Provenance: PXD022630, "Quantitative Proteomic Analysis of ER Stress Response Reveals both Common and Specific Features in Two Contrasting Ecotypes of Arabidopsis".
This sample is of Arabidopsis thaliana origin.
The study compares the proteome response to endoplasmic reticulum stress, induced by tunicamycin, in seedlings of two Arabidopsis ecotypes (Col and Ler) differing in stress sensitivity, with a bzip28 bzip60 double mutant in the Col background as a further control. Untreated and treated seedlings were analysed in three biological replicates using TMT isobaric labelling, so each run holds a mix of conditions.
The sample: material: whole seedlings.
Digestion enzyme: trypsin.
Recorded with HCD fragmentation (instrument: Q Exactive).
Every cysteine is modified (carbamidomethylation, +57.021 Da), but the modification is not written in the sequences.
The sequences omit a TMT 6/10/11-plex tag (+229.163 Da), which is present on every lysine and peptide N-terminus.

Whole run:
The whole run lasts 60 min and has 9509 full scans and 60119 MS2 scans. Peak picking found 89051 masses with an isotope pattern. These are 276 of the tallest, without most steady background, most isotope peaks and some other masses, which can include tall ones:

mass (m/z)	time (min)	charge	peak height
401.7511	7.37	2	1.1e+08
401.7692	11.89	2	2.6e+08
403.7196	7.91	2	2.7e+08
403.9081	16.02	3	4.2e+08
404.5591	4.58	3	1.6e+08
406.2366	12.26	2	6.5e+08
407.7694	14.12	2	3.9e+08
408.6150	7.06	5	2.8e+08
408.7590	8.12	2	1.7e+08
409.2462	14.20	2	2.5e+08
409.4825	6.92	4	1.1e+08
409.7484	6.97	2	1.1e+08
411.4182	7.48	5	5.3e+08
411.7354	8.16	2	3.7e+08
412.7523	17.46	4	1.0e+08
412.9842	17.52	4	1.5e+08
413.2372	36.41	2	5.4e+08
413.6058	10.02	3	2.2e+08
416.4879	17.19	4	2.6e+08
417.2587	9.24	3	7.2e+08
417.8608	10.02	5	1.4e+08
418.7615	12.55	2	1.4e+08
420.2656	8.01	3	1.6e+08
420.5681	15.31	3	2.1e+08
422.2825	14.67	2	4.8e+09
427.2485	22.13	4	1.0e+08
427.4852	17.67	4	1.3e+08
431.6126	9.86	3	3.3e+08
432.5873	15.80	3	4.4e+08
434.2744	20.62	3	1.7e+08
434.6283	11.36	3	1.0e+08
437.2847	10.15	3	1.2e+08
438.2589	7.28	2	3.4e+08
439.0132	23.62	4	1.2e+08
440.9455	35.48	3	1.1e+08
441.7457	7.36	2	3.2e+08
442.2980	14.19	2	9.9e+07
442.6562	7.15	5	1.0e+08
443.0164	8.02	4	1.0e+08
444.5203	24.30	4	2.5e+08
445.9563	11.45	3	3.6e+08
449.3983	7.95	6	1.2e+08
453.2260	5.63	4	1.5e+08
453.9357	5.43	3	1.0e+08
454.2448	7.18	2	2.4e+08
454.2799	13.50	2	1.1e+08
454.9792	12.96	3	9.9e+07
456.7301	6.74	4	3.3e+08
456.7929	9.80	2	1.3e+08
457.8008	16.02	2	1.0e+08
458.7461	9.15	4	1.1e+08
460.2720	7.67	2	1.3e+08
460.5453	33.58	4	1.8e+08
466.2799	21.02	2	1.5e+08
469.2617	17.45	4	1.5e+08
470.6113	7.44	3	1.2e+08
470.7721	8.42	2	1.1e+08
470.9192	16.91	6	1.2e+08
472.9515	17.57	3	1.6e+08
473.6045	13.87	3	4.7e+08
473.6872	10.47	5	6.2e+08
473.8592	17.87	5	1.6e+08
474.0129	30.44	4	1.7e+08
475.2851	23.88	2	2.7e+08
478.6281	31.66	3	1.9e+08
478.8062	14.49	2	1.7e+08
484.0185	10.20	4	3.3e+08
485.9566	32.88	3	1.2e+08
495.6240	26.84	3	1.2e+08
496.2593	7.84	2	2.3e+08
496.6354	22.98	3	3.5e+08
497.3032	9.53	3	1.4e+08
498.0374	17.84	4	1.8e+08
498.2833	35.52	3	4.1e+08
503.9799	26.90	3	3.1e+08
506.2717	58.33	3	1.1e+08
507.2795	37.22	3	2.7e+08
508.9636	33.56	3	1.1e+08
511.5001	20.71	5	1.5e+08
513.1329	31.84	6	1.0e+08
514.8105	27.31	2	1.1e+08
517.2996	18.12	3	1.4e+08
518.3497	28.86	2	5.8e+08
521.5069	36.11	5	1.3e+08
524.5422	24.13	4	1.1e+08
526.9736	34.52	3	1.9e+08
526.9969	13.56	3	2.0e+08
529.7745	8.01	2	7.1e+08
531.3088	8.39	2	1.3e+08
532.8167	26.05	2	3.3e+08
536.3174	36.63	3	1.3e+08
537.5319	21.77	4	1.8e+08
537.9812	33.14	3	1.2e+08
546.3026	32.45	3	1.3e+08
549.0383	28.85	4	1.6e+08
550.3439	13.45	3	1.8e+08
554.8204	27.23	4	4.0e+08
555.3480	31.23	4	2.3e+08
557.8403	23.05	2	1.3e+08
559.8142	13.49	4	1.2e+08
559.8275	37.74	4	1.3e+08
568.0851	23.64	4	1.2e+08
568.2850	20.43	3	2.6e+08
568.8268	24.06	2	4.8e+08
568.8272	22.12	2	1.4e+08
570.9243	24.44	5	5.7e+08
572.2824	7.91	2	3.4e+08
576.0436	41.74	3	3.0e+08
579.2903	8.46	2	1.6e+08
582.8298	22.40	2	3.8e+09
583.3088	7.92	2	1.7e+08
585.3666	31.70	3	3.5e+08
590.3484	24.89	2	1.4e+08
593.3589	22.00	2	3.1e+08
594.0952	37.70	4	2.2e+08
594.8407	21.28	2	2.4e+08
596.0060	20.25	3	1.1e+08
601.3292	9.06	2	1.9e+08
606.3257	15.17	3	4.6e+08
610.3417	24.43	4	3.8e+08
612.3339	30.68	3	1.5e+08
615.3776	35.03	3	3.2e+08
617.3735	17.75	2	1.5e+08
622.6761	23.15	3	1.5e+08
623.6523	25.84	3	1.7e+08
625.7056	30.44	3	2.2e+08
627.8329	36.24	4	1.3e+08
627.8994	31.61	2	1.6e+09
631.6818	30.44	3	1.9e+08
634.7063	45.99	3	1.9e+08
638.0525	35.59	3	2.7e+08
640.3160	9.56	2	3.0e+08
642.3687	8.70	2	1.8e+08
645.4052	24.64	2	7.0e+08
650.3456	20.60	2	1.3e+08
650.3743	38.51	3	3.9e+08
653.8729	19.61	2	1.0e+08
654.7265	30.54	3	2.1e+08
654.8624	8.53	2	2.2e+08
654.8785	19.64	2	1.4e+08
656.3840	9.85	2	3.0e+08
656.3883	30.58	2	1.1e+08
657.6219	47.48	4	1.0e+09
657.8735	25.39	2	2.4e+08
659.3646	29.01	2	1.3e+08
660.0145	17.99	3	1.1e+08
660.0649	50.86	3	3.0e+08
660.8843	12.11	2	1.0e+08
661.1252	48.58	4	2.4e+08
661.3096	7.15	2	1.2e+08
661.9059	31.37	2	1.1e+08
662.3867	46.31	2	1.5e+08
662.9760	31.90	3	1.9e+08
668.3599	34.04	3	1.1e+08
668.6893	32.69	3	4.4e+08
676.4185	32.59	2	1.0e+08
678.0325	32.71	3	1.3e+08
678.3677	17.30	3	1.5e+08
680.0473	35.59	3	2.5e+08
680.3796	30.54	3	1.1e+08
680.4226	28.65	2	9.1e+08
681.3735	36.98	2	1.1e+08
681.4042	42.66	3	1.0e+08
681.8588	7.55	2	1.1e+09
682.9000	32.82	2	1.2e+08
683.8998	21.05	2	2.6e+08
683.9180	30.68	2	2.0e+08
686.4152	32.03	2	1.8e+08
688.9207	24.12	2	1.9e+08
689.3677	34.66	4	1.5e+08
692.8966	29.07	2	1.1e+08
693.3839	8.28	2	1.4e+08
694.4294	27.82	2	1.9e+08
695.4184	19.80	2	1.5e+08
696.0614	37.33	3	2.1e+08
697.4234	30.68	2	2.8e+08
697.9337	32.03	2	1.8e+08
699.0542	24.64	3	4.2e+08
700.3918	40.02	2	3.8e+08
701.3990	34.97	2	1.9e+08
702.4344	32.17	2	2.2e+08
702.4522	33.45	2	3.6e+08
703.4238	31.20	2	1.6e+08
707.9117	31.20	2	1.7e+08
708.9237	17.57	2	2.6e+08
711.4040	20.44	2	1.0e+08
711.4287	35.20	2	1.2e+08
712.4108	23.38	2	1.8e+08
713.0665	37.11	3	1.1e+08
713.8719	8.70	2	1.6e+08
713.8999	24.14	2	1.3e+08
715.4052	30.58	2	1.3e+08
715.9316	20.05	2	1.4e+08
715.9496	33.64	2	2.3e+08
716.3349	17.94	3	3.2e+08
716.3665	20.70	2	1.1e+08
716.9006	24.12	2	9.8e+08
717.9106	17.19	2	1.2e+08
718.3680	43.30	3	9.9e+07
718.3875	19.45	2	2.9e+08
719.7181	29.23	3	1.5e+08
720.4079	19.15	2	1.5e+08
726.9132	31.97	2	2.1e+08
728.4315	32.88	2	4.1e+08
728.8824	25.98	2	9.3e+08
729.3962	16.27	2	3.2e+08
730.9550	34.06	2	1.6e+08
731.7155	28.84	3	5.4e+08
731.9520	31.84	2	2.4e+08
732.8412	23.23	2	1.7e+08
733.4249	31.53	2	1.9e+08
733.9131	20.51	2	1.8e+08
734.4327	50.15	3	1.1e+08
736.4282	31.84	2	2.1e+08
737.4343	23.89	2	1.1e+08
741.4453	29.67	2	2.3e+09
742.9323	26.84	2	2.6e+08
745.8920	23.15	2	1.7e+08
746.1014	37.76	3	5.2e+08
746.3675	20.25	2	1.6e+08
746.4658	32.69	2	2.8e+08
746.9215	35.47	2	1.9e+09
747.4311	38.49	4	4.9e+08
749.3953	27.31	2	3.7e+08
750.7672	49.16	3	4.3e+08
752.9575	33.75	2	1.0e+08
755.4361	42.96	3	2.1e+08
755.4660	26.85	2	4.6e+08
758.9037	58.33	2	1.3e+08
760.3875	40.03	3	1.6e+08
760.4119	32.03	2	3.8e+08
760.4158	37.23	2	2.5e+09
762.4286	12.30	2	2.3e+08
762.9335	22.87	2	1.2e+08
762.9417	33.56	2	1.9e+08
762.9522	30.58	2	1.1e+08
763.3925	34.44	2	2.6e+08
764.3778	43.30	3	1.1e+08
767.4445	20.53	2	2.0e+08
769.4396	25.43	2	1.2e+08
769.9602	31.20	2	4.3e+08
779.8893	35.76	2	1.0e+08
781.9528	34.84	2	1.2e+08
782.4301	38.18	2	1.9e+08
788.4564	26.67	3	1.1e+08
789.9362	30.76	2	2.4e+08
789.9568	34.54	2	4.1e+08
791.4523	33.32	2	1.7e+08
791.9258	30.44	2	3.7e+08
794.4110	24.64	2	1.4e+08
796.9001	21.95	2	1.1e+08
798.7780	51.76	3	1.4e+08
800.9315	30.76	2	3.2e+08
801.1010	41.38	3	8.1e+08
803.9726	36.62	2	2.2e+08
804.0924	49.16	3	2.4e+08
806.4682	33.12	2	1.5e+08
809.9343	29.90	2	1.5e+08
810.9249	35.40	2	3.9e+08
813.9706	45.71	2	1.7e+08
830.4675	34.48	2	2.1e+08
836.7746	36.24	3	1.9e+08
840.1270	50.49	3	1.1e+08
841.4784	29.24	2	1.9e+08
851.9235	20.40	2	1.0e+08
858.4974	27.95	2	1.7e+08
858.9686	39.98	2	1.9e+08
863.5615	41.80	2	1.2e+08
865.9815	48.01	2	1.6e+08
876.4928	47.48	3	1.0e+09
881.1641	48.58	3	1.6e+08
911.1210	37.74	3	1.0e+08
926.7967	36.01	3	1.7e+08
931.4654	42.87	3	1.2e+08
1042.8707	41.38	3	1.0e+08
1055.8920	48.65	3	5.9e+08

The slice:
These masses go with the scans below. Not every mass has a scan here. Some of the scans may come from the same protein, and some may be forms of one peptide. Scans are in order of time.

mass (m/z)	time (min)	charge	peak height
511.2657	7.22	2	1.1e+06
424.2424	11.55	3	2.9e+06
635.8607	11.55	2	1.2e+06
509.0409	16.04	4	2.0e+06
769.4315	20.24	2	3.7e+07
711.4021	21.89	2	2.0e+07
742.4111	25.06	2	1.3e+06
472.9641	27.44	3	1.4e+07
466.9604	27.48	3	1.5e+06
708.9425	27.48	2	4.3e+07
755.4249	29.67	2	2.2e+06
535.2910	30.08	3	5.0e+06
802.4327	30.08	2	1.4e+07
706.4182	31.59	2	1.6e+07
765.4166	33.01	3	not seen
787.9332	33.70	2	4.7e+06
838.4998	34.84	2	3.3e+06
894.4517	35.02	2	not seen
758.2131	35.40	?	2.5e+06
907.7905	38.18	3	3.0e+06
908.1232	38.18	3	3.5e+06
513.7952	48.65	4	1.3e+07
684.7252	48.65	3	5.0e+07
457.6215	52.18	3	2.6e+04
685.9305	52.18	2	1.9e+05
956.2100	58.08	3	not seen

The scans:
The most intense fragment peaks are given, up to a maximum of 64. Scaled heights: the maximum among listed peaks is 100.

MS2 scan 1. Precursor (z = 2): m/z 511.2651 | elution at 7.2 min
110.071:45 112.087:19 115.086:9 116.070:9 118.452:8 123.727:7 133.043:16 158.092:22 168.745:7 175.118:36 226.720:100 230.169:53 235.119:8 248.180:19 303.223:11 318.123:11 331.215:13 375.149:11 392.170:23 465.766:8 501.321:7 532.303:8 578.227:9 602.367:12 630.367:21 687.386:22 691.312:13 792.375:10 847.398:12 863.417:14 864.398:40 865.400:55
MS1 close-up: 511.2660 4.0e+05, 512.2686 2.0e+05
Assignment: TLGEGCR - secure, 99%
Source protein: Cell division cycle protein 27 homolog B (CDC27B, Q8LGU6)
Fragment assignments: Imm-R-17 112.087; Imm-C(cam) 133.043; y1-17 158.092; y1 175.118; whole tag 230.169; a1 303.223; y2-17 318.123; b1 331.215; y3-17 375.149; y3 392.170; b3 501.321; y5 578.227; a4 602.367; b4 630.367; b5 687.386; y6 691.312; b6 847.398

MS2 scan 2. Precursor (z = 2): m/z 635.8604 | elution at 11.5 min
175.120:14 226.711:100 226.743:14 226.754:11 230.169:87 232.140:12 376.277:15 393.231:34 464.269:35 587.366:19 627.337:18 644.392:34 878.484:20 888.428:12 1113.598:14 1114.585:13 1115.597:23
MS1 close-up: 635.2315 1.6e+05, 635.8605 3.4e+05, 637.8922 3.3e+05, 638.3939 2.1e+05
Assignment: YAYGPNK - secure, 99%
Source protein: Trifunctional UDP-glucose 4,6-dehydratase/UDP-4-keto-6-deoxy-D-glucose 3,5-epimerase/UDP-4-keto-L-rhamnose-reductase RHM1 (RHM1, Q9SYM5)
Fragment assignments: whole tag 230.169; y1 376.277; b1 393.231; b2 464.269; y3 587.366; b3 627.337; y4 644.392; y6 878.484

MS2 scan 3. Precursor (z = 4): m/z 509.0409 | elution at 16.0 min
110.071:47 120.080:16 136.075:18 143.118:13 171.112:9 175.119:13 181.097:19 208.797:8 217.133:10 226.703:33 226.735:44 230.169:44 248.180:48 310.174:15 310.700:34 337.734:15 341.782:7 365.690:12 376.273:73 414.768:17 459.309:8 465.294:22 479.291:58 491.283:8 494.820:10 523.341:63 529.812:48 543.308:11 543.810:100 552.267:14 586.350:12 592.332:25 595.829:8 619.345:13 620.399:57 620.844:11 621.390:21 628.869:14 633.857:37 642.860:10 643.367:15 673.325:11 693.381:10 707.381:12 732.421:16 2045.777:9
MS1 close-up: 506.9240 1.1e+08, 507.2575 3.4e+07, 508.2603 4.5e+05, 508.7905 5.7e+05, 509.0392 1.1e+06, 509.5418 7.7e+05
Assignment: SKPGEEPTEPFK - secure, 99%
Source protein: At1g05205 (At1g05205, Q8LG56)
Fragment assignments: Imm-F 120.080; whole tag 230.169; y3^2 310.700; b2^2 337.734; y1 376.273; b4^2 414.768; b5^2 479.291; y2 523.341; b6^2 543.810; b7^2 592.332; y3 620.399; b8-18^2 633.857; b8^2 642.860; b8^2 iso1 643.367; b9^2 707.381

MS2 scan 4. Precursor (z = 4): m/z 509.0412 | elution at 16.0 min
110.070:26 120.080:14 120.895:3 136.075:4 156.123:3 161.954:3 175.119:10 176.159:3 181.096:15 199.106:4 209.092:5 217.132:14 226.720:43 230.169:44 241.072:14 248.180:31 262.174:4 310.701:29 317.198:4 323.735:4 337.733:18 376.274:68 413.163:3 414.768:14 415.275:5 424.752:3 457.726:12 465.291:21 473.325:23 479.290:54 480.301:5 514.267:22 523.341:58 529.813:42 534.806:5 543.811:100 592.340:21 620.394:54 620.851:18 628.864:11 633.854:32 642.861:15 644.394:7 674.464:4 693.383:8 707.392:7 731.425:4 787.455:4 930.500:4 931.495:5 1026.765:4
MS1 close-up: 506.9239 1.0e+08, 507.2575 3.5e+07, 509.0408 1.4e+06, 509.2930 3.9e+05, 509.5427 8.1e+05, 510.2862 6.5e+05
Same precursor as scan 3 and at about the same time. The peaks in common include that scan's b5^2, b6^2, b7^2, b8^2, y1, y2, y3 and y3^2.
Assignment: SKPGEEPTEPFK - secure, 99%
Source protein: At1g05205 (At1g05205, Q8LG56)
Fragment assignments: Imm-F 120.080; PT-18 internal 181.096; PT internal 199.106; whole tag 230.169; y2^2 262.174; y3^2 310.701; b1 317.198; b2^2 337.733; y1 376.274; PGEE internal 413.163; b4^2 414.768; b4^2 iso1 415.275; b5^2 479.290; y2 523.341; b6-18^2 534.806; b6^2 543.811; b7^2 592.340; y3 620.394; b8-18^2 633.854; b8^2 642.861; b2 674.464; y4-18 731.425

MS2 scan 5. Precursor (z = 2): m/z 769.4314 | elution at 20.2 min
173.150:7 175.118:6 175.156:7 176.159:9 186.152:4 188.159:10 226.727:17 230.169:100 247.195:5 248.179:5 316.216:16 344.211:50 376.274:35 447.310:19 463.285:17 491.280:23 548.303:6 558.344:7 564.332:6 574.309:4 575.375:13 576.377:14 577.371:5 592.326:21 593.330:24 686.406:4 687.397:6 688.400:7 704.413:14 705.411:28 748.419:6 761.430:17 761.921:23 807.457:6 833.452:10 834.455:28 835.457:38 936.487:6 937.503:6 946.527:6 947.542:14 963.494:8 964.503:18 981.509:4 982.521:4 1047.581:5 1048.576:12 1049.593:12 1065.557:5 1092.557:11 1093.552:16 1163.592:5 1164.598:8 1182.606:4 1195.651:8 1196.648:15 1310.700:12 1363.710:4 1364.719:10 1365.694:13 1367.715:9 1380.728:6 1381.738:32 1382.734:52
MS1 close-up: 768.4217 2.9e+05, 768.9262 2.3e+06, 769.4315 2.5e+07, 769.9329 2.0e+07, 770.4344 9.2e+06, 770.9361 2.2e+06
Assignment: NFTLEEQAK - secure, 99%
Source protein: Trifunctional UDP-glucose 4,6-dehydratase/UDP-4-keto-6-deoxy-D-glucose 3,5-epimerase/UDP-4-keto-L-rhamnose-reductase RHM1 (RHM1, Q9SYM5) (or a close relative)
Fragment assignments: whole tag 230.169; a1 316.216; b1 344.211; y1 376.274; y2 447.310; a2 463.285; b2 491.280; y3-17 558.344; a3 564.332; b3-18 574.309; y3 575.375; b3 592.326; y4-18 686.406; b4-18 687.397; y4 704.413; b4 705.411; y5 833.452; b5 834.455; y6 946.527; b6 963.494; y7 1047.581

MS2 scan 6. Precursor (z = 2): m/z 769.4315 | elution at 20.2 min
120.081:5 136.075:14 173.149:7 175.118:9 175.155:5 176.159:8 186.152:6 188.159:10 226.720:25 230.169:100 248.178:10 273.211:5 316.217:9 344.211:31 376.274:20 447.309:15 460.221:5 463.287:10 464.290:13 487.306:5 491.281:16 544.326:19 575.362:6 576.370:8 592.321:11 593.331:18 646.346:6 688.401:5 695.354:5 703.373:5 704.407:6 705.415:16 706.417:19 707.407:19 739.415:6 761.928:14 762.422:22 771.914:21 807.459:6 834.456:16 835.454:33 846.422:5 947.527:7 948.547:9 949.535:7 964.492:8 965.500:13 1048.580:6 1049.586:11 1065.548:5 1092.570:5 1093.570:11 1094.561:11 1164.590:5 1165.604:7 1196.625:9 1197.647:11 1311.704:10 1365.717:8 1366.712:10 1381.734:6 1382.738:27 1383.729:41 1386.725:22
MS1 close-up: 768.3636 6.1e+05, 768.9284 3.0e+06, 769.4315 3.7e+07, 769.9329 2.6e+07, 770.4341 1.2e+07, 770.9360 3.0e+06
The same precursor as scan 5 and at about the same time. Shared peaks include that scan's b2, b3, b4, b5, y1, y2, y3 and y4.
Assignment: NFTLEEQAK - secure, 99%
Source protein: Trifunctional UDP-glucose 4,6-dehydratase/UDP-4-keto-6-deoxy-D-glucose 3,5-epimerase/UDP-4-keto-L-rhamnose-reductase RHM1 (RHM1, Q9SYM5) (or a close relative)
Fragment assignments: Imm-F 120.081; whole tag 230.169; a1 316.217; b1 344.211; y1 376.274; y2 447.309; a2 463.287; b2 491.281; y3 575.362; b3 592.321; b4-17 688.401; y4 704.407; b4 705.415; b5 834.456

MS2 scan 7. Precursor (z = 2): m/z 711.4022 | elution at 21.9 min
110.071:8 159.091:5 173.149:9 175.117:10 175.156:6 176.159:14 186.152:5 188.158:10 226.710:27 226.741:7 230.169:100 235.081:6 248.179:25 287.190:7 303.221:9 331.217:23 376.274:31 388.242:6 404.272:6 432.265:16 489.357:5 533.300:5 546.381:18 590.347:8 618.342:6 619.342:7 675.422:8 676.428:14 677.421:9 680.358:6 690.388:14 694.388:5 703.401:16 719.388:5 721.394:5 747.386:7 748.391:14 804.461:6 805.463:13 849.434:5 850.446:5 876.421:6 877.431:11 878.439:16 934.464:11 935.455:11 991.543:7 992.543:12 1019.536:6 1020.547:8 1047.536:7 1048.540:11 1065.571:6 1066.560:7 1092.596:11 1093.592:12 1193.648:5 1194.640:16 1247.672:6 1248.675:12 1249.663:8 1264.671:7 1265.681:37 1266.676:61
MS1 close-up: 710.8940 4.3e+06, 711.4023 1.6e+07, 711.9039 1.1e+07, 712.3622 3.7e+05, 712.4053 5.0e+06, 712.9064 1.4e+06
Assignment: TTWEEGLK - secure, 99%
Source protein: Trifunctional UDP-glucose 4,6-dehydratase/UDP-4-keto-6-deoxy-D-glucose 3,5-epimerase/UDP-4-keto-L-rhamnose-reductase RHM1 (RHM1, Q9SYM5)
Fragment assignments: Imm-W 159.091; whole tag 230.169; a1 303.221; b1 331.217; y1 376.274; a2 404.272; b2 432.265; y2 489.357; y3 546.381; a3 590.347; b3 618.342; y4 675.422; a4 719.388; b4 747.386; y5 804.461; b5 876.421

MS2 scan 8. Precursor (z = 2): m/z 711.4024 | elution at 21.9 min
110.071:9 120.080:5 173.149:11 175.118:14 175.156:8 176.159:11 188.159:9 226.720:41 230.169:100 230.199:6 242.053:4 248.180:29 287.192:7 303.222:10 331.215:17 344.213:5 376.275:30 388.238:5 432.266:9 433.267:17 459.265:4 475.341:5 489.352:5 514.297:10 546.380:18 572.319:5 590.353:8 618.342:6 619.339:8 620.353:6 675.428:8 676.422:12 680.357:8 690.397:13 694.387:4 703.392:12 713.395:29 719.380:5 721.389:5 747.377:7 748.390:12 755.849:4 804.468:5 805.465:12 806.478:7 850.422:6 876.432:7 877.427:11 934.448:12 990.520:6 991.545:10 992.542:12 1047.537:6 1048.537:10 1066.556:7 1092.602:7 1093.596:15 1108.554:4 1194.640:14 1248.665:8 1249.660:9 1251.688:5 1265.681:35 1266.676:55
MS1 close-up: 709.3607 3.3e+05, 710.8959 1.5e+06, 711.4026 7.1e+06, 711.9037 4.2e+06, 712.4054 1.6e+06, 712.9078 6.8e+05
The same precursor as scan 7 and at about the same time. Shared peaks include that scan's b3, b4, b5, y1, y2, y3, y4 and y5.
Assignment: TTWEEGLK - secure, 99%
Source protein: Trifunctional UDP-glucose 4,6-dehydratase/UDP-4-keto-6-deoxy-D-glucose 3,5-epimerase/UDP-4-keto-L-rhamnose-reductase RHM1 (RHM1, Q9SYM5)
Fragment assignments: whole tag 230.169; a1 303.222; b1 331.215; y1 376.275; b2 432.266; y2 489.352; y3 546.380; a3 590.353; b3 618.342; y4 675.428; b4 747.377; y5 804.468; b5 876.432; y6 990.520

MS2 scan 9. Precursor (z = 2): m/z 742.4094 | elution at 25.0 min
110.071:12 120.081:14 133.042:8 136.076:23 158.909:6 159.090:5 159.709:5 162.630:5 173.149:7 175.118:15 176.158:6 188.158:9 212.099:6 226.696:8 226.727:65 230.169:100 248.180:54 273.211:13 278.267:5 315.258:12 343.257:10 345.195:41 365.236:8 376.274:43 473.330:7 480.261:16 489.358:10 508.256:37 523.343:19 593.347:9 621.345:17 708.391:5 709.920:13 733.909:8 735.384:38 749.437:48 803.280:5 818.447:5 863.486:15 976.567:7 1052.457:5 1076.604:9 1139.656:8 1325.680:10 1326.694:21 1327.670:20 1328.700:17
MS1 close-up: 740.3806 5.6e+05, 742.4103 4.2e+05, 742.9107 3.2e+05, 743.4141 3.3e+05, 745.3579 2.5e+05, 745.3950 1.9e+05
Assignment: DYINPEFK - secure, 99%
Source protein: Trifunctional UDP-glucose 4,6-dehydratase/UDP-4-keto-6-deoxy-D-glucose 3,5-epimerase/UDP-4-keto-L-rhamnose-reductase RHM1 (RHM1, Q9SYM5)
Fragment assignments: Imm-F 120.081; Imm-Y 136.076; NP internal 212.099; whole tag 230.169; b1 345.195; y1 376.274; a2 480.261; b2 508.256; y2 523.343; a3 593.347; b3 621.345; precursor-17^2 733.909; b4 735.384; y4 749.437; y5 863.486; y6 976.567

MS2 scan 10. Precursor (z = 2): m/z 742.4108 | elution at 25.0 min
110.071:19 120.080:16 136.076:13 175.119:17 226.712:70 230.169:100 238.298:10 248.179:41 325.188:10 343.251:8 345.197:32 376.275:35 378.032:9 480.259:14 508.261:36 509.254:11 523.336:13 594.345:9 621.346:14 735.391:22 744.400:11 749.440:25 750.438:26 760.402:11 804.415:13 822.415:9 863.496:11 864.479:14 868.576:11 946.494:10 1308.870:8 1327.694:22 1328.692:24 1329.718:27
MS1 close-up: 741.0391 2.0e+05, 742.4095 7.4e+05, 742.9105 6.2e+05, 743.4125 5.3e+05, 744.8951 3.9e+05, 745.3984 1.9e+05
Same precursor as scan 9 and at about the same time. The peaks in common include scan 9's b1, b2, b3, b4, y1 and y4.
Assignment: DYINPEFK - secure, 99%
Source protein: Trifunctional UDP-glucose 4,6-dehydratase/UDP-4-keto-6-deoxy-D-glucose 3,5-epimerase/UDP-4-keto-L-rhamnose-reductase RHM1 (RHM1, Q9SYM5)
Fragment assignments: Imm-F 120.080; Imm-Y 136.076; whole tag 230.169; INP internal 325.188; b1 345.197; y1 376.275; a2 480.259; b2 508.261; b3 621.346; b4 735.391; y4 749.440

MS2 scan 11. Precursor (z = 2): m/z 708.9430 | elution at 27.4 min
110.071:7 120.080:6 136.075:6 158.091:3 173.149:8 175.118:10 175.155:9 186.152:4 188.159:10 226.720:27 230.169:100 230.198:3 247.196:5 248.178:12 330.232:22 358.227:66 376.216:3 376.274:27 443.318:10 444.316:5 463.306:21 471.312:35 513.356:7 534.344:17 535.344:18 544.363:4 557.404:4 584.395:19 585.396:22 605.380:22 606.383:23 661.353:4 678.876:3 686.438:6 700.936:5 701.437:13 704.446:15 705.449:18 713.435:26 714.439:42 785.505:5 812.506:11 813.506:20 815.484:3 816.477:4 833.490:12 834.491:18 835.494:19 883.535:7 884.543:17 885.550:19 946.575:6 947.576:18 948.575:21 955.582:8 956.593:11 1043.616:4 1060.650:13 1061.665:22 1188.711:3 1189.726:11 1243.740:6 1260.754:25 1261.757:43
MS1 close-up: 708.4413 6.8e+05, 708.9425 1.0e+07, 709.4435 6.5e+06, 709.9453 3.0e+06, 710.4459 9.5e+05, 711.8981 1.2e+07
Assignment: QLLEVAASK - secure, 99%
Source protein: Acyl-CoA-binding domain-containing protein 6 (ACBP6, P57752)
Fragment assignments: whole tag 230.169; a1 330.232; b1 358.227; y1 376.274; a2 443.318; a2 iso1 444.316; y2 463.306; b2 471.312; y3 534.344; b3 584.395; y4 605.380; y5-18 686.438; y5 704.446; b4 713.435; b5 812.506; y6-18 815.484; y6 833.490; b6 883.535; y7 946.575

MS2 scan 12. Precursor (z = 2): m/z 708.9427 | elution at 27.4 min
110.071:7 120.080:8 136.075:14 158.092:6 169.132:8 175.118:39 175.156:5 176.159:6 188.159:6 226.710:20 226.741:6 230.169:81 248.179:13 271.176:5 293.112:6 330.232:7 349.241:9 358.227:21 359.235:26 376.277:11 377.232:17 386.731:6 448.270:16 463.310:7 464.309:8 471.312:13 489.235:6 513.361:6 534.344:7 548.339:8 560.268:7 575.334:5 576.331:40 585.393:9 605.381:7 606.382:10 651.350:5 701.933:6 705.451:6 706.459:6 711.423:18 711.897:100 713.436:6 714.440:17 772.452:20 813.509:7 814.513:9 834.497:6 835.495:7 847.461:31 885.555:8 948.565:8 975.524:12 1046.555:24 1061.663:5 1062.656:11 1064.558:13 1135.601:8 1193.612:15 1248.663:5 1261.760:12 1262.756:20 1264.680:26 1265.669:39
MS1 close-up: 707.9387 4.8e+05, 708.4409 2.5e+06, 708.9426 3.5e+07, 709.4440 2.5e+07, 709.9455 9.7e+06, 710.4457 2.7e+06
Same precursor as scan 11 and at about the same time. The peaks in common include that scan's b1, b2, b4, y1, y2, y3 and y4.
Assignment: QLLEVAASK - probable, 90%
Source protein: Acyl-CoA-binding domain-containing protein 6 (ACBP6, P57752)
Fragment assignments: whole tag 230.169; a1 330.232; b1 358.227; y1 376.277; y2 463.310; b2 471.312; y3 534.344; y4 605.381; b4 713.436

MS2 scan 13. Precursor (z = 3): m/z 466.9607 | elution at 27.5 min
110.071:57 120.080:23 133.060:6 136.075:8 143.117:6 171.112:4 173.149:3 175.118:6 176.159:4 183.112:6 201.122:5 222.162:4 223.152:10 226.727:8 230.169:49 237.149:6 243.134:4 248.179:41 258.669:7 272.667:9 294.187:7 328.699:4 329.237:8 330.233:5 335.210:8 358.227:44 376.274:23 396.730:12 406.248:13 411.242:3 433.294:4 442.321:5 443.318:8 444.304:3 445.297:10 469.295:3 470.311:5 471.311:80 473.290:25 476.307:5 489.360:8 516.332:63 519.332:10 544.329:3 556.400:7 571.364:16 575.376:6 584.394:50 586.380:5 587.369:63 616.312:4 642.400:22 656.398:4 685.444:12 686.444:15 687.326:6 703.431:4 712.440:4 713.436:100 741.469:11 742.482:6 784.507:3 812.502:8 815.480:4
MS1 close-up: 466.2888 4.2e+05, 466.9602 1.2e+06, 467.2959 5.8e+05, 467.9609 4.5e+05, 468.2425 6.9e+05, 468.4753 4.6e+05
Relative to scan 12, this peptide measures about 18.01 Da lighter. Shared peaks include scan 12's b1, b2, b4 and y1. Shifted by that mass: scan 12's y2 to 445.297, y3 to 516.332, y4 to 587.369.
Assignment: QLLEVAAS[Dehydrated]K - probable, 90%
Source protein: Acyl-CoA-binding domain-containing protein 6 (ACBP6, P57752)
Fragment assignments: VA-28 internal 143.117; VA internal 171.112; y2^2 223.152; whole tag 230.169; LE internal 243.134; y3^2 258.669; y4^2 294.187; a1 330.233; y5-17^2 335.210; b1 358.227; y1 376.274; a2 443.318; y2 445.297; b2 471.311; y3 516.332; a3 556.400; b3 584.394; y4 587.369; a4 685.444; b4 713.436; a5 784.507; b5 812.502; y6 815.480

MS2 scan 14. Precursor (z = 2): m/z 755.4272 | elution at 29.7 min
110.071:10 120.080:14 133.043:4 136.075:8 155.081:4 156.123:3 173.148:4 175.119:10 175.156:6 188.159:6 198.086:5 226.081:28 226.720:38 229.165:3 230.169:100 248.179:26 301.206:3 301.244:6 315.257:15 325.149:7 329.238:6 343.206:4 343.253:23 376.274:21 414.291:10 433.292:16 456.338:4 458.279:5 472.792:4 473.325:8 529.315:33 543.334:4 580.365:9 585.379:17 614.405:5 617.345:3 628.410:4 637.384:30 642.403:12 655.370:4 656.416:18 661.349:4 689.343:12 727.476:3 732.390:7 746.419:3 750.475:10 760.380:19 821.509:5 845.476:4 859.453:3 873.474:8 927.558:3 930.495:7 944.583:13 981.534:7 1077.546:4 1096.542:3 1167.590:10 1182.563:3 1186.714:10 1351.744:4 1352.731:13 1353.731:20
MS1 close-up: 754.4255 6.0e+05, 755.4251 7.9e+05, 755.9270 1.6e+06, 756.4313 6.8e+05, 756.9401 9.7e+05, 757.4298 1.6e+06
Assignment: LADCAIGFGK - secure, 99%
Source protein: Probable pectate lyase 5 (At1g67750, Q9FXD8) (or a close relative)
Fragment assignments: Imm-F 120.080; Imm-C(cam) 133.043; whole tag 230.169; a1 315.257; b1 343.253; y1 376.274; b2 414.291; y2 433.292; b3 529.315; y3 580.365; y4 637.384; a4 661.349; b4 689.343; a5 732.390; precursor-18^2 746.419; y5 750.475; b5 760.380; y6 821.509; a6 845.476; b6 873.474; b7 930.495; y7 981.534; b8 1077.546; y8 1096.542; y9 1167.590

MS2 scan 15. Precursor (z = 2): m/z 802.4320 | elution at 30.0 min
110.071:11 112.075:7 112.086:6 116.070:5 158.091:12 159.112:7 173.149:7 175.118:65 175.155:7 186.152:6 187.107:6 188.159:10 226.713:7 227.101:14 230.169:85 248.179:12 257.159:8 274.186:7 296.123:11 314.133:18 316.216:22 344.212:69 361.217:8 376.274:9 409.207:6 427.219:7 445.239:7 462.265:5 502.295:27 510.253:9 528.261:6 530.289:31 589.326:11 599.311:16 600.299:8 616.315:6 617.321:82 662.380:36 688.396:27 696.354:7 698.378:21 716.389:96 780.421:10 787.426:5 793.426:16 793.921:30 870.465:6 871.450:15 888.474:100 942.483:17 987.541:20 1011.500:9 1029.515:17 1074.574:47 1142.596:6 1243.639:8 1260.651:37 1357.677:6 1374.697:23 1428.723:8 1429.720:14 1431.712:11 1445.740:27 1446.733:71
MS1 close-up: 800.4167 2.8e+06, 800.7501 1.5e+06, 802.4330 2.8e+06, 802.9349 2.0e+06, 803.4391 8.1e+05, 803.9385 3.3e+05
Assignment: NWSVPESLTSVR - secure, 99%
Source protein: Glutathione S-transferase DHAR2 (DHAR2, Q9FRL8)
Fragment assignments: Imm-R-17 112.086; y1-17 158.091; SV-28 internal 159.112; y1 175.118; SV internal 187.107; PE internal 227.101; whole tag 230.169; y2-17 257.159; y2 274.186; PES-18 internal 296.123; PES internal 314.133; a1 316.216; b1 344.212; y3 361.217; PESL internal 427.219; y4-17 445.239; y4 462.265; a2 502.295; PESLT internal 528.261; b2 530.289; a3 589.326; b3-18 599.311; b3-17 600.299; b3 617.321; y6 662.380; a4 688.396; b4-18 698.378; b4 716.389; precursor-18^2 793.426; precursor-17^2 793.921; y8-18 870.465; y8-17 871.450; y8 888.474; b6 942.483; y9 987.541; b7-18 1011.500; b7 1029.515; y10 1074.574; b8 1142.596; b9 1243.639; y11 1260.651

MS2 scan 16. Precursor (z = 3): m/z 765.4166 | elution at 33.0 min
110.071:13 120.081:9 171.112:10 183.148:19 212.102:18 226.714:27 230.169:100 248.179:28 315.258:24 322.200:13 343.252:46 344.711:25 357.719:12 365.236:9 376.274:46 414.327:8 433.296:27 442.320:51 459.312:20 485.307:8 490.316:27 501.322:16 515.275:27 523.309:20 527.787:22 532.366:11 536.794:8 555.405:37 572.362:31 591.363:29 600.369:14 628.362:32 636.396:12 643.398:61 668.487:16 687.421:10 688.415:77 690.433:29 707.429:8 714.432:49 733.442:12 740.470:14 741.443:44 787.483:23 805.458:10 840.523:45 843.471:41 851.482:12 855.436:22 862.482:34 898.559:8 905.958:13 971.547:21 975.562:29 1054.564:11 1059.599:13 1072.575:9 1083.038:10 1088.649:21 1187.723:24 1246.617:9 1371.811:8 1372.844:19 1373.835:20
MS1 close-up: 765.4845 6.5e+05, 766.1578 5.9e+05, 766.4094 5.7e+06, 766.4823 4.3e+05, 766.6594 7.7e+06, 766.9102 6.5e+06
Assignment: SAIAAAEQTVSNAGSAIM[Oxidation]K - secure, 99%
Source protein: Uncharacterized protein AT4g17720 (dl4895c, O23612)
Fragment assignments: whole tag 230.169; y1 376.274; y2-64 459.312; b3 501.322; y2 523.309; b4 572.362; y3 636.396; b5 643.398; y4 707.429; b6 714.432; y6-64 787.483; b7 843.471; y6 851.482; b8 971.547; b9-18 1054.564; y9-64 1059.599; b9 1072.575
Likely co-fragmented peptide: IVLIGDSAVGK/2 at m/z 765.48, with y2 433.296; b2 442.320; y3 532.366; b3 555.405; b4 668.487; y5 690.433; y6 805.458; y7 862.482; y8 975.562; y9 1088.649; y10 1187.723

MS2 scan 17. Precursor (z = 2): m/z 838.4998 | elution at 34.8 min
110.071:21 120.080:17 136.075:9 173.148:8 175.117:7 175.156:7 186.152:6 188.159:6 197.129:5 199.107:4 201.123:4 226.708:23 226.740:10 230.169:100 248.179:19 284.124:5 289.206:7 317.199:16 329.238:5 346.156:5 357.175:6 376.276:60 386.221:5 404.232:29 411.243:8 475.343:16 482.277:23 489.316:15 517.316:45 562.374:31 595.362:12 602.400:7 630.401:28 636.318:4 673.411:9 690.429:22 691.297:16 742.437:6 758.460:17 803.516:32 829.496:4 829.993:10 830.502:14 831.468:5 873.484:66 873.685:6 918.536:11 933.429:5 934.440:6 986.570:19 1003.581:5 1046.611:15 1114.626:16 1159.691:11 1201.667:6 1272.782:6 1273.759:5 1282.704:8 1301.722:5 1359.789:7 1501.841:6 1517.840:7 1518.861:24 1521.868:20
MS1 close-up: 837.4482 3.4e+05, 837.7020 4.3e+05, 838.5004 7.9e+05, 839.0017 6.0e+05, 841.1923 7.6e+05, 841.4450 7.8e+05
Assignment: SSLLQDIQSVK - secure, 99%
Source protein: Trifunctional UDP-glucose 4,6-dehydratase/UDP-4-keto-6-deoxy-D-glucose 3,5-epimerase/UDP-4-keto-L-rhamnose-reductase RHM1 (RHM1, Q9SYM5)
Fragment assignments: SL internal 201.123; whole tag 230.169; a1 289.206; b1 317.199; LQD internal 357.175; y1 376.276; b2-18 386.221; b2 404.232; y2 475.343; a3 489.316; b3 517.316; y3 562.374; a4 602.400; b4 630.401; y4-17 673.411; y4 690.429; b5 758.460; y5 803.516; precursor-18^2 829.496; precursor-17^2 829.993; precursor-17^2 iso1 830.502; b6 873.484; y6 918.536; b7 986.570; y7 1046.611; b8 1114.626; y8 1159.691; b9 1201.667; y9 1272.782; b10-18 1282.704; y10 1359.789

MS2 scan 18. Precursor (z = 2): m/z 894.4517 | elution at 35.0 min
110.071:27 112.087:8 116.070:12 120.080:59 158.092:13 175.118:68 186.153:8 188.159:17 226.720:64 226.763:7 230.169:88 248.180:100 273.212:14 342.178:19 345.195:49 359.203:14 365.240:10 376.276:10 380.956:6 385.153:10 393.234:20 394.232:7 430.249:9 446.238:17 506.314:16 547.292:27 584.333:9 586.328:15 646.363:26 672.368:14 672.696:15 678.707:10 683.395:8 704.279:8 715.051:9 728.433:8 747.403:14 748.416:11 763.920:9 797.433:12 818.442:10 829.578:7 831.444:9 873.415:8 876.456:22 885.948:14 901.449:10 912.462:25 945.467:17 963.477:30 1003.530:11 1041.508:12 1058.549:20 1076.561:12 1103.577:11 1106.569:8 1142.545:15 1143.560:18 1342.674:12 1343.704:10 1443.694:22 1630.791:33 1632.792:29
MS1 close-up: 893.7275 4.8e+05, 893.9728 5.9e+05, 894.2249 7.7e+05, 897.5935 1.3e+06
Assignment: DTTVTESIFNFER - secure, 99%
Source protein: Gamma-tubulin complex component 2 (GCP2, Q9C5H9)
Fragment assignments: Imm-R-17 112.087; Imm-F 120.080; y1-17 158.092; y1 175.118; whole tag 230.169; b1 345.195; b2 446.238; b3 547.292; b4 646.363; b5 747.403; b5 iso1 748.416; b6 876.456; precursor-17^2 885.948; y7 912.462; b7-18 945.467; b7 963.477; y8 1041.508; b8-18 1058.549; b8 1076.561; y9 1142.545; y9 iso1 1143.560; y11 1342.674; y12 1443.694

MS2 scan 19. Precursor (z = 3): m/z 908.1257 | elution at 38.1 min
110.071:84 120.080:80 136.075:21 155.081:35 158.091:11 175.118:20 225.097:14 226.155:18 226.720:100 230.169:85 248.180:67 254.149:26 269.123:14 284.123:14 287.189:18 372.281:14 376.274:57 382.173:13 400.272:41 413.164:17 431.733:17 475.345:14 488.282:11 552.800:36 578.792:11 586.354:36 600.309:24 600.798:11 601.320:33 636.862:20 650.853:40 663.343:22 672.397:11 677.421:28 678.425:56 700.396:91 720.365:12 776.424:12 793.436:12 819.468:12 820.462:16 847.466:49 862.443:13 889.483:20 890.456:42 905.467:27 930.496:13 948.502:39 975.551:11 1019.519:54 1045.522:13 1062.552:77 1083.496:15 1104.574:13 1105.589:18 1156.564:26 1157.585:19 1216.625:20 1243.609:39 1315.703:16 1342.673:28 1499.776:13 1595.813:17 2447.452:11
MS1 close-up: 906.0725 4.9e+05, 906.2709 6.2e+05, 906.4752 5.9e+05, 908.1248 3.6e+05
Assignment: GIWNFTNPGVVSHNEILEM[Oxidation]YR at M+1 - secure, 99%
Source protein: Trifunctional UDP-glucose 4,6-dehydratase/UDP-4-keto-6-deoxy-D-glucose 3,5-epimerase/UDP-4-keto-L-rhamnose-reductase RHM1 (RHM1, Q9SYM5)
Fragment assignments: Imm-H 110.071; Imm-F 120.080; Imm-Y 136.075; y1-17 158.091; y1 175.118; whole tag 230.169; PGV internal 254.149; NPG internal 269.123; b1 287.189; a2 372.281; b2 400.272; b3 586.354; y5-64 663.343; a4 672.397; b4 700.396; y6-64 776.424; a5 819.468; a5 iso1 820.462; b5 847.466; y7-64 905.467; b6-18 930.496; b6 948.502; y8-64 1019.519; b7-17 1045.522; b7 1062.552; y8 1083.496; y9-64 1156.564; y9-64 iso1 1157.585; b9 1216.625; y10-64 1243.609; b10 1315.703; y11-64 1342.673; y14-64 1595.813

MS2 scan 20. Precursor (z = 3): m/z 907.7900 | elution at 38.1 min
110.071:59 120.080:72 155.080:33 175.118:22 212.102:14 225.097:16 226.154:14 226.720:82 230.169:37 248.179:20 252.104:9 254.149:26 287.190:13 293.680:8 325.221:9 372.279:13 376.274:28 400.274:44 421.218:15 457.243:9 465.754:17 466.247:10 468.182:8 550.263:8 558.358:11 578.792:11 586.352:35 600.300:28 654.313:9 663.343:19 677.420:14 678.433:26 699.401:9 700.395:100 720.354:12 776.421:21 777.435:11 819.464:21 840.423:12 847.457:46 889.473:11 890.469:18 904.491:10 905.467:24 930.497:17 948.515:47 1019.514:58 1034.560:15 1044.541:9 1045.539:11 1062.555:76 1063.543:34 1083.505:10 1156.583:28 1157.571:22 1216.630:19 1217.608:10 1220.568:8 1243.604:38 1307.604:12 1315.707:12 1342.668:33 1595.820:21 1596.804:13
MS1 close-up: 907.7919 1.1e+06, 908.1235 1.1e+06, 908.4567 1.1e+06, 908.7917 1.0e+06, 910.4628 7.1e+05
Assignment: GIWNFTNPGVVSHNEILEM[Oxidation]YR - secure, 99%
Source protein: Trifunctional UDP-glucose 4,6-dehydratase/UDP-4-keto-6-deoxy-D-glucose 3,5-epimerase/UDP-4-keto-L-rhamnose-reductase RHM1 (RHM1, Q9SYM5)
Fragment assignments: Imm-H 110.071; Imm-F 120.080; PG internal 155.080; y1 175.118; NP internal 212.102; SH internal 225.097; whole tag 230.169; HN internal 252.104; PGV internal 254.149; b1 287.190; a2 372.279; b2 400.274; y3-64 421.218; y3-17 468.182; y4-64 550.263; a3 558.358; b3 586.352; y10^2 654.313; y5-64 663.343; b4 700.395; y6-64 776.421; y6-64 iso1 777.435; a5 819.464; y6 840.423; b5 847.457; y7-64 905.467; b6-18 930.497; b6 948.515; y8-64 1019.514; a7 1034.560; b7-18 1044.541; b7-17 1045.539; b7 1062.555; b7 iso1 1063.543; y8 1083.505; y9-64 1156.583; y9-64 iso1 1157.571; b9 1216.630; y9 1220.568; y10-64 1243.604; y10 1307.604; b10 1315.707; y11-64 1342.668; y14-64 1595.820; y14-64 iso1 1596.804

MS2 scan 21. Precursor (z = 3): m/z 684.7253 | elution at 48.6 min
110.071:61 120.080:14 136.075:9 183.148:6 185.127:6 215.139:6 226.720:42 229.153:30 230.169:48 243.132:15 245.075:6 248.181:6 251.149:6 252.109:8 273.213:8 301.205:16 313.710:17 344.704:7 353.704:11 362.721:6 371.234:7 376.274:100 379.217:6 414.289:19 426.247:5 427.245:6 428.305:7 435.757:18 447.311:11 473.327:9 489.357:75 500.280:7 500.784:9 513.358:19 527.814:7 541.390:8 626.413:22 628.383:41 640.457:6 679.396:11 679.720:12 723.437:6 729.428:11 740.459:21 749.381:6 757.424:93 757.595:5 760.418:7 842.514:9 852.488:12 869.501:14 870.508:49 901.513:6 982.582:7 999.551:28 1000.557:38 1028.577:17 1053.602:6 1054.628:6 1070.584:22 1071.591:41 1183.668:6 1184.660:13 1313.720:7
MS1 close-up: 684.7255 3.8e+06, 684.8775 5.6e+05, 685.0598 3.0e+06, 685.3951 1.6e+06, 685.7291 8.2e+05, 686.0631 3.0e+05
Assignment: ALVDELEALENHLK - secure, 99%
Source protein: Glutathione S-transferase DHAR2 (DHAR2, Q9FRL8)
Fragment assignments: Imm-H 110.071; AL internal 185.127; EL-28 internal 215.139; whole tag 230.169; EL internal 243.132; DE internal 245.075; HL internal 251.149; NH internal 252.109; a1 273.213; b1 301.205; y3^2 313.710; y1 376.274; b2 414.289; y5-18^2 426.247; LEAL internal 427.245; y2 489.357; b3 513.358; y3 626.413; b4 628.383; y4-17 723.437; a5 729.428; y4 740.459; b5 757.424; b6-18 852.488; y5 869.501; b6 870.508; y6 982.582; b7 999.551; b8 1070.584; b9 1183.668
Likely co-fragmented peptide: VVIVDSGELPL/2 at m/z 685.41, with y2 229.153; b2 428.305; b3 541.390; b4 640.457; b6 842.514; b8 1028.577

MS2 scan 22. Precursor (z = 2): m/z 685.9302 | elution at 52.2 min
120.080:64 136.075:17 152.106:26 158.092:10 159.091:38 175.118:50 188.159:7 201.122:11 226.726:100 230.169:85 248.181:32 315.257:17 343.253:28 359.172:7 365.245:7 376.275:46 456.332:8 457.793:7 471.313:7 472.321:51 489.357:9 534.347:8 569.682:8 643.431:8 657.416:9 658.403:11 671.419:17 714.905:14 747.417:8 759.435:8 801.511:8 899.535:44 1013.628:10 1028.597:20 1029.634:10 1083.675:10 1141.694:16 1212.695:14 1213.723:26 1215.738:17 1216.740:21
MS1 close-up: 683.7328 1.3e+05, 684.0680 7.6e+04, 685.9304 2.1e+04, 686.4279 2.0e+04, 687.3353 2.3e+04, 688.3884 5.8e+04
Assignment: LQSLLDLALR - secure, 99%
Source protein: Gamma-tubulin complex component 2 (GCP2, Q9C5H9)
Fragment assignments: y1-17 158.092; y1 175.118; whole tag 230.169; a1 315.257; b1 343.253; b2 471.313; y4 472.321; a4 643.431; b4 671.419; b6 899.535; y9 1028.597; b8 1083.675

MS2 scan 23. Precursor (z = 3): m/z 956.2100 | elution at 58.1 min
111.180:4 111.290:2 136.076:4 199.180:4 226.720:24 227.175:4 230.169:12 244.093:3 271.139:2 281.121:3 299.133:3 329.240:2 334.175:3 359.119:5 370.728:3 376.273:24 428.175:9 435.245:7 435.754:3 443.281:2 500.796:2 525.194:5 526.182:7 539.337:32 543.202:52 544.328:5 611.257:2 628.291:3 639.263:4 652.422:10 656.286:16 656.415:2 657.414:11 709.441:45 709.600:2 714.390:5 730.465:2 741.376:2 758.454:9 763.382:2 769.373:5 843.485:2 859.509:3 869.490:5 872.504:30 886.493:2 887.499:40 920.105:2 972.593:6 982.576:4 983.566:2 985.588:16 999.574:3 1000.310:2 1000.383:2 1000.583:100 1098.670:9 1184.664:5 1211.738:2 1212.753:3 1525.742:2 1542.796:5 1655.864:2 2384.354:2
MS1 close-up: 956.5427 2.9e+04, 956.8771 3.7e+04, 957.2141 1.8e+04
Assignment: VNTLTELPSNEDLLILYGLYK - secure, 99%
Source protein: Acyl-CoA-binding domain-containing protein 6 (ACBP6, P57752)
Fragment assignments: Imm-Y 136.076; LL-28 internal 199.180; LL internal 227.175; whole tag 230.169; NE internal 244.093; PSN-18 internal 281.121; PSN internal 299.133; b1 329.240; LYG internal 334.175; NED internal 359.119; y1 376.273; PSNE internal 428.175; b2 443.281; y2 539.337; PSNED internal 543.202; b3 544.328; y3 652.422; PSNEDL internal 656.286; b4 657.414; y4 709.441; a5 730.465; b5 758.454; a6 859.509; b6-18 869.490; y5 872.504; b6 887.499; a7 972.593; b7-18 982.576; b7-17 983.566; y6 985.588; b7 1000.583; y7 1098.670; b9 1184.664; b12-17 1525.742; b12 1542.796; b13 1655.864

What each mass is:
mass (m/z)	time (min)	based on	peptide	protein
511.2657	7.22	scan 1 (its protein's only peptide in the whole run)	TLGEGCR	CDC27B (rests on one peptide)
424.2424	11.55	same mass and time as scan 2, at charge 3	YAYGPNK	RHM1
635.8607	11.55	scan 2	YAYGPNK	RHM1
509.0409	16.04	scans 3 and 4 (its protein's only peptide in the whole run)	SKPGEEPTEPFK	At1g05205 (Q8LG56) (rests on one peptide)
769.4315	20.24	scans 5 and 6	NFTLEEQAK	RHM1 (or a close relative)
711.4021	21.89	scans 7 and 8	TTWEEGLK	RHM1
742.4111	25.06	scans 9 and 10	DYINPEFK	RHM1
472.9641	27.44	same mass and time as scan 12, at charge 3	QLLEVAASK	ACBP6
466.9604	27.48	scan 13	QLLEVAAS[Dehydrated]K	ACBP6
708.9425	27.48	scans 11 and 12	QLLEVAASK	ACBP6
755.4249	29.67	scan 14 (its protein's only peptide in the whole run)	LADCAIGFGK	At1g67750 (or a close relative) (rests on one peptide)
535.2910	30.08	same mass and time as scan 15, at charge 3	NWSVPESLTSVR	DHAR2
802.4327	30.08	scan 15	NWSVPESLTSVR	DHAR2
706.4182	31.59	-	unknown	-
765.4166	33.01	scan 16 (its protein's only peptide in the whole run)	SAIAAAEQTVSNAGSAIM[Oxidation]K	Uncharacterized protein AT4g17720 (O23612) (rests on one peptide)
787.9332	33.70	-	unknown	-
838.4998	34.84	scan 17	SSLLQDIQSVK	RHM1
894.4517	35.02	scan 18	DTTVTESIFNFER	GCP2
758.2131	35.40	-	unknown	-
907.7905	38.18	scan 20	GIWNFTNPGVVSHNEILEM[Oxidation]YR	RHM1
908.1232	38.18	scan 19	GIWNFTNPGVVSHNEILEM[Oxidation]YR at M+1	RHM1
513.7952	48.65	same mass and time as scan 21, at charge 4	ALVDELEALENHLK	DHAR2
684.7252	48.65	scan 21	ALVDELEALENHLK	DHAR2
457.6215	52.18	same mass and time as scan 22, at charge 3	LQSLLDLALR	GCP2
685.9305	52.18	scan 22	LQSLLDLALR	GCP2
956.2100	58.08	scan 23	VNTLTELPSNEDLLILYGLYK	ACBP6

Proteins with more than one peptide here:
- Scans 2, 5, 6, 7, 8, 9, 10, 17, 19 and 20: 6 peptides of Trifunctional UDP-glucose 4,6-dehydratase/UDP-4-keto-6-deoxy-D-glucose 3,5-epimerase/UDP-4-keto-L-rhamnose-reductase RHM1 (RHM1, Q9SYM5). These scans cover residues 306-313, 422-432, 589-617, 620-628 and 661-667 of its 669 residues. 1 of the peptides could also come from a close relative.
- Scans 11, 12, 13 and 23: 2 peptides of Acyl-CoA-binding domain-containing protein 6 (ACBP6, P57752). These scans cover residues 14-34 and 81-89 of its 92 residues.
- Scans 15 and 21: 2 peptides of Glutathione S-transferase DHAR2 (DHAR2, Q9FRL8). These scans cover residues 122-135 and 170-181 of its 213 residues.
- Scans 18 and 22: 2 peptides of Gamma-tubulin complex component 2 (GCP2, Q9C5H9). These scans cover residues 404-413 and 630-642 of its 678 residues.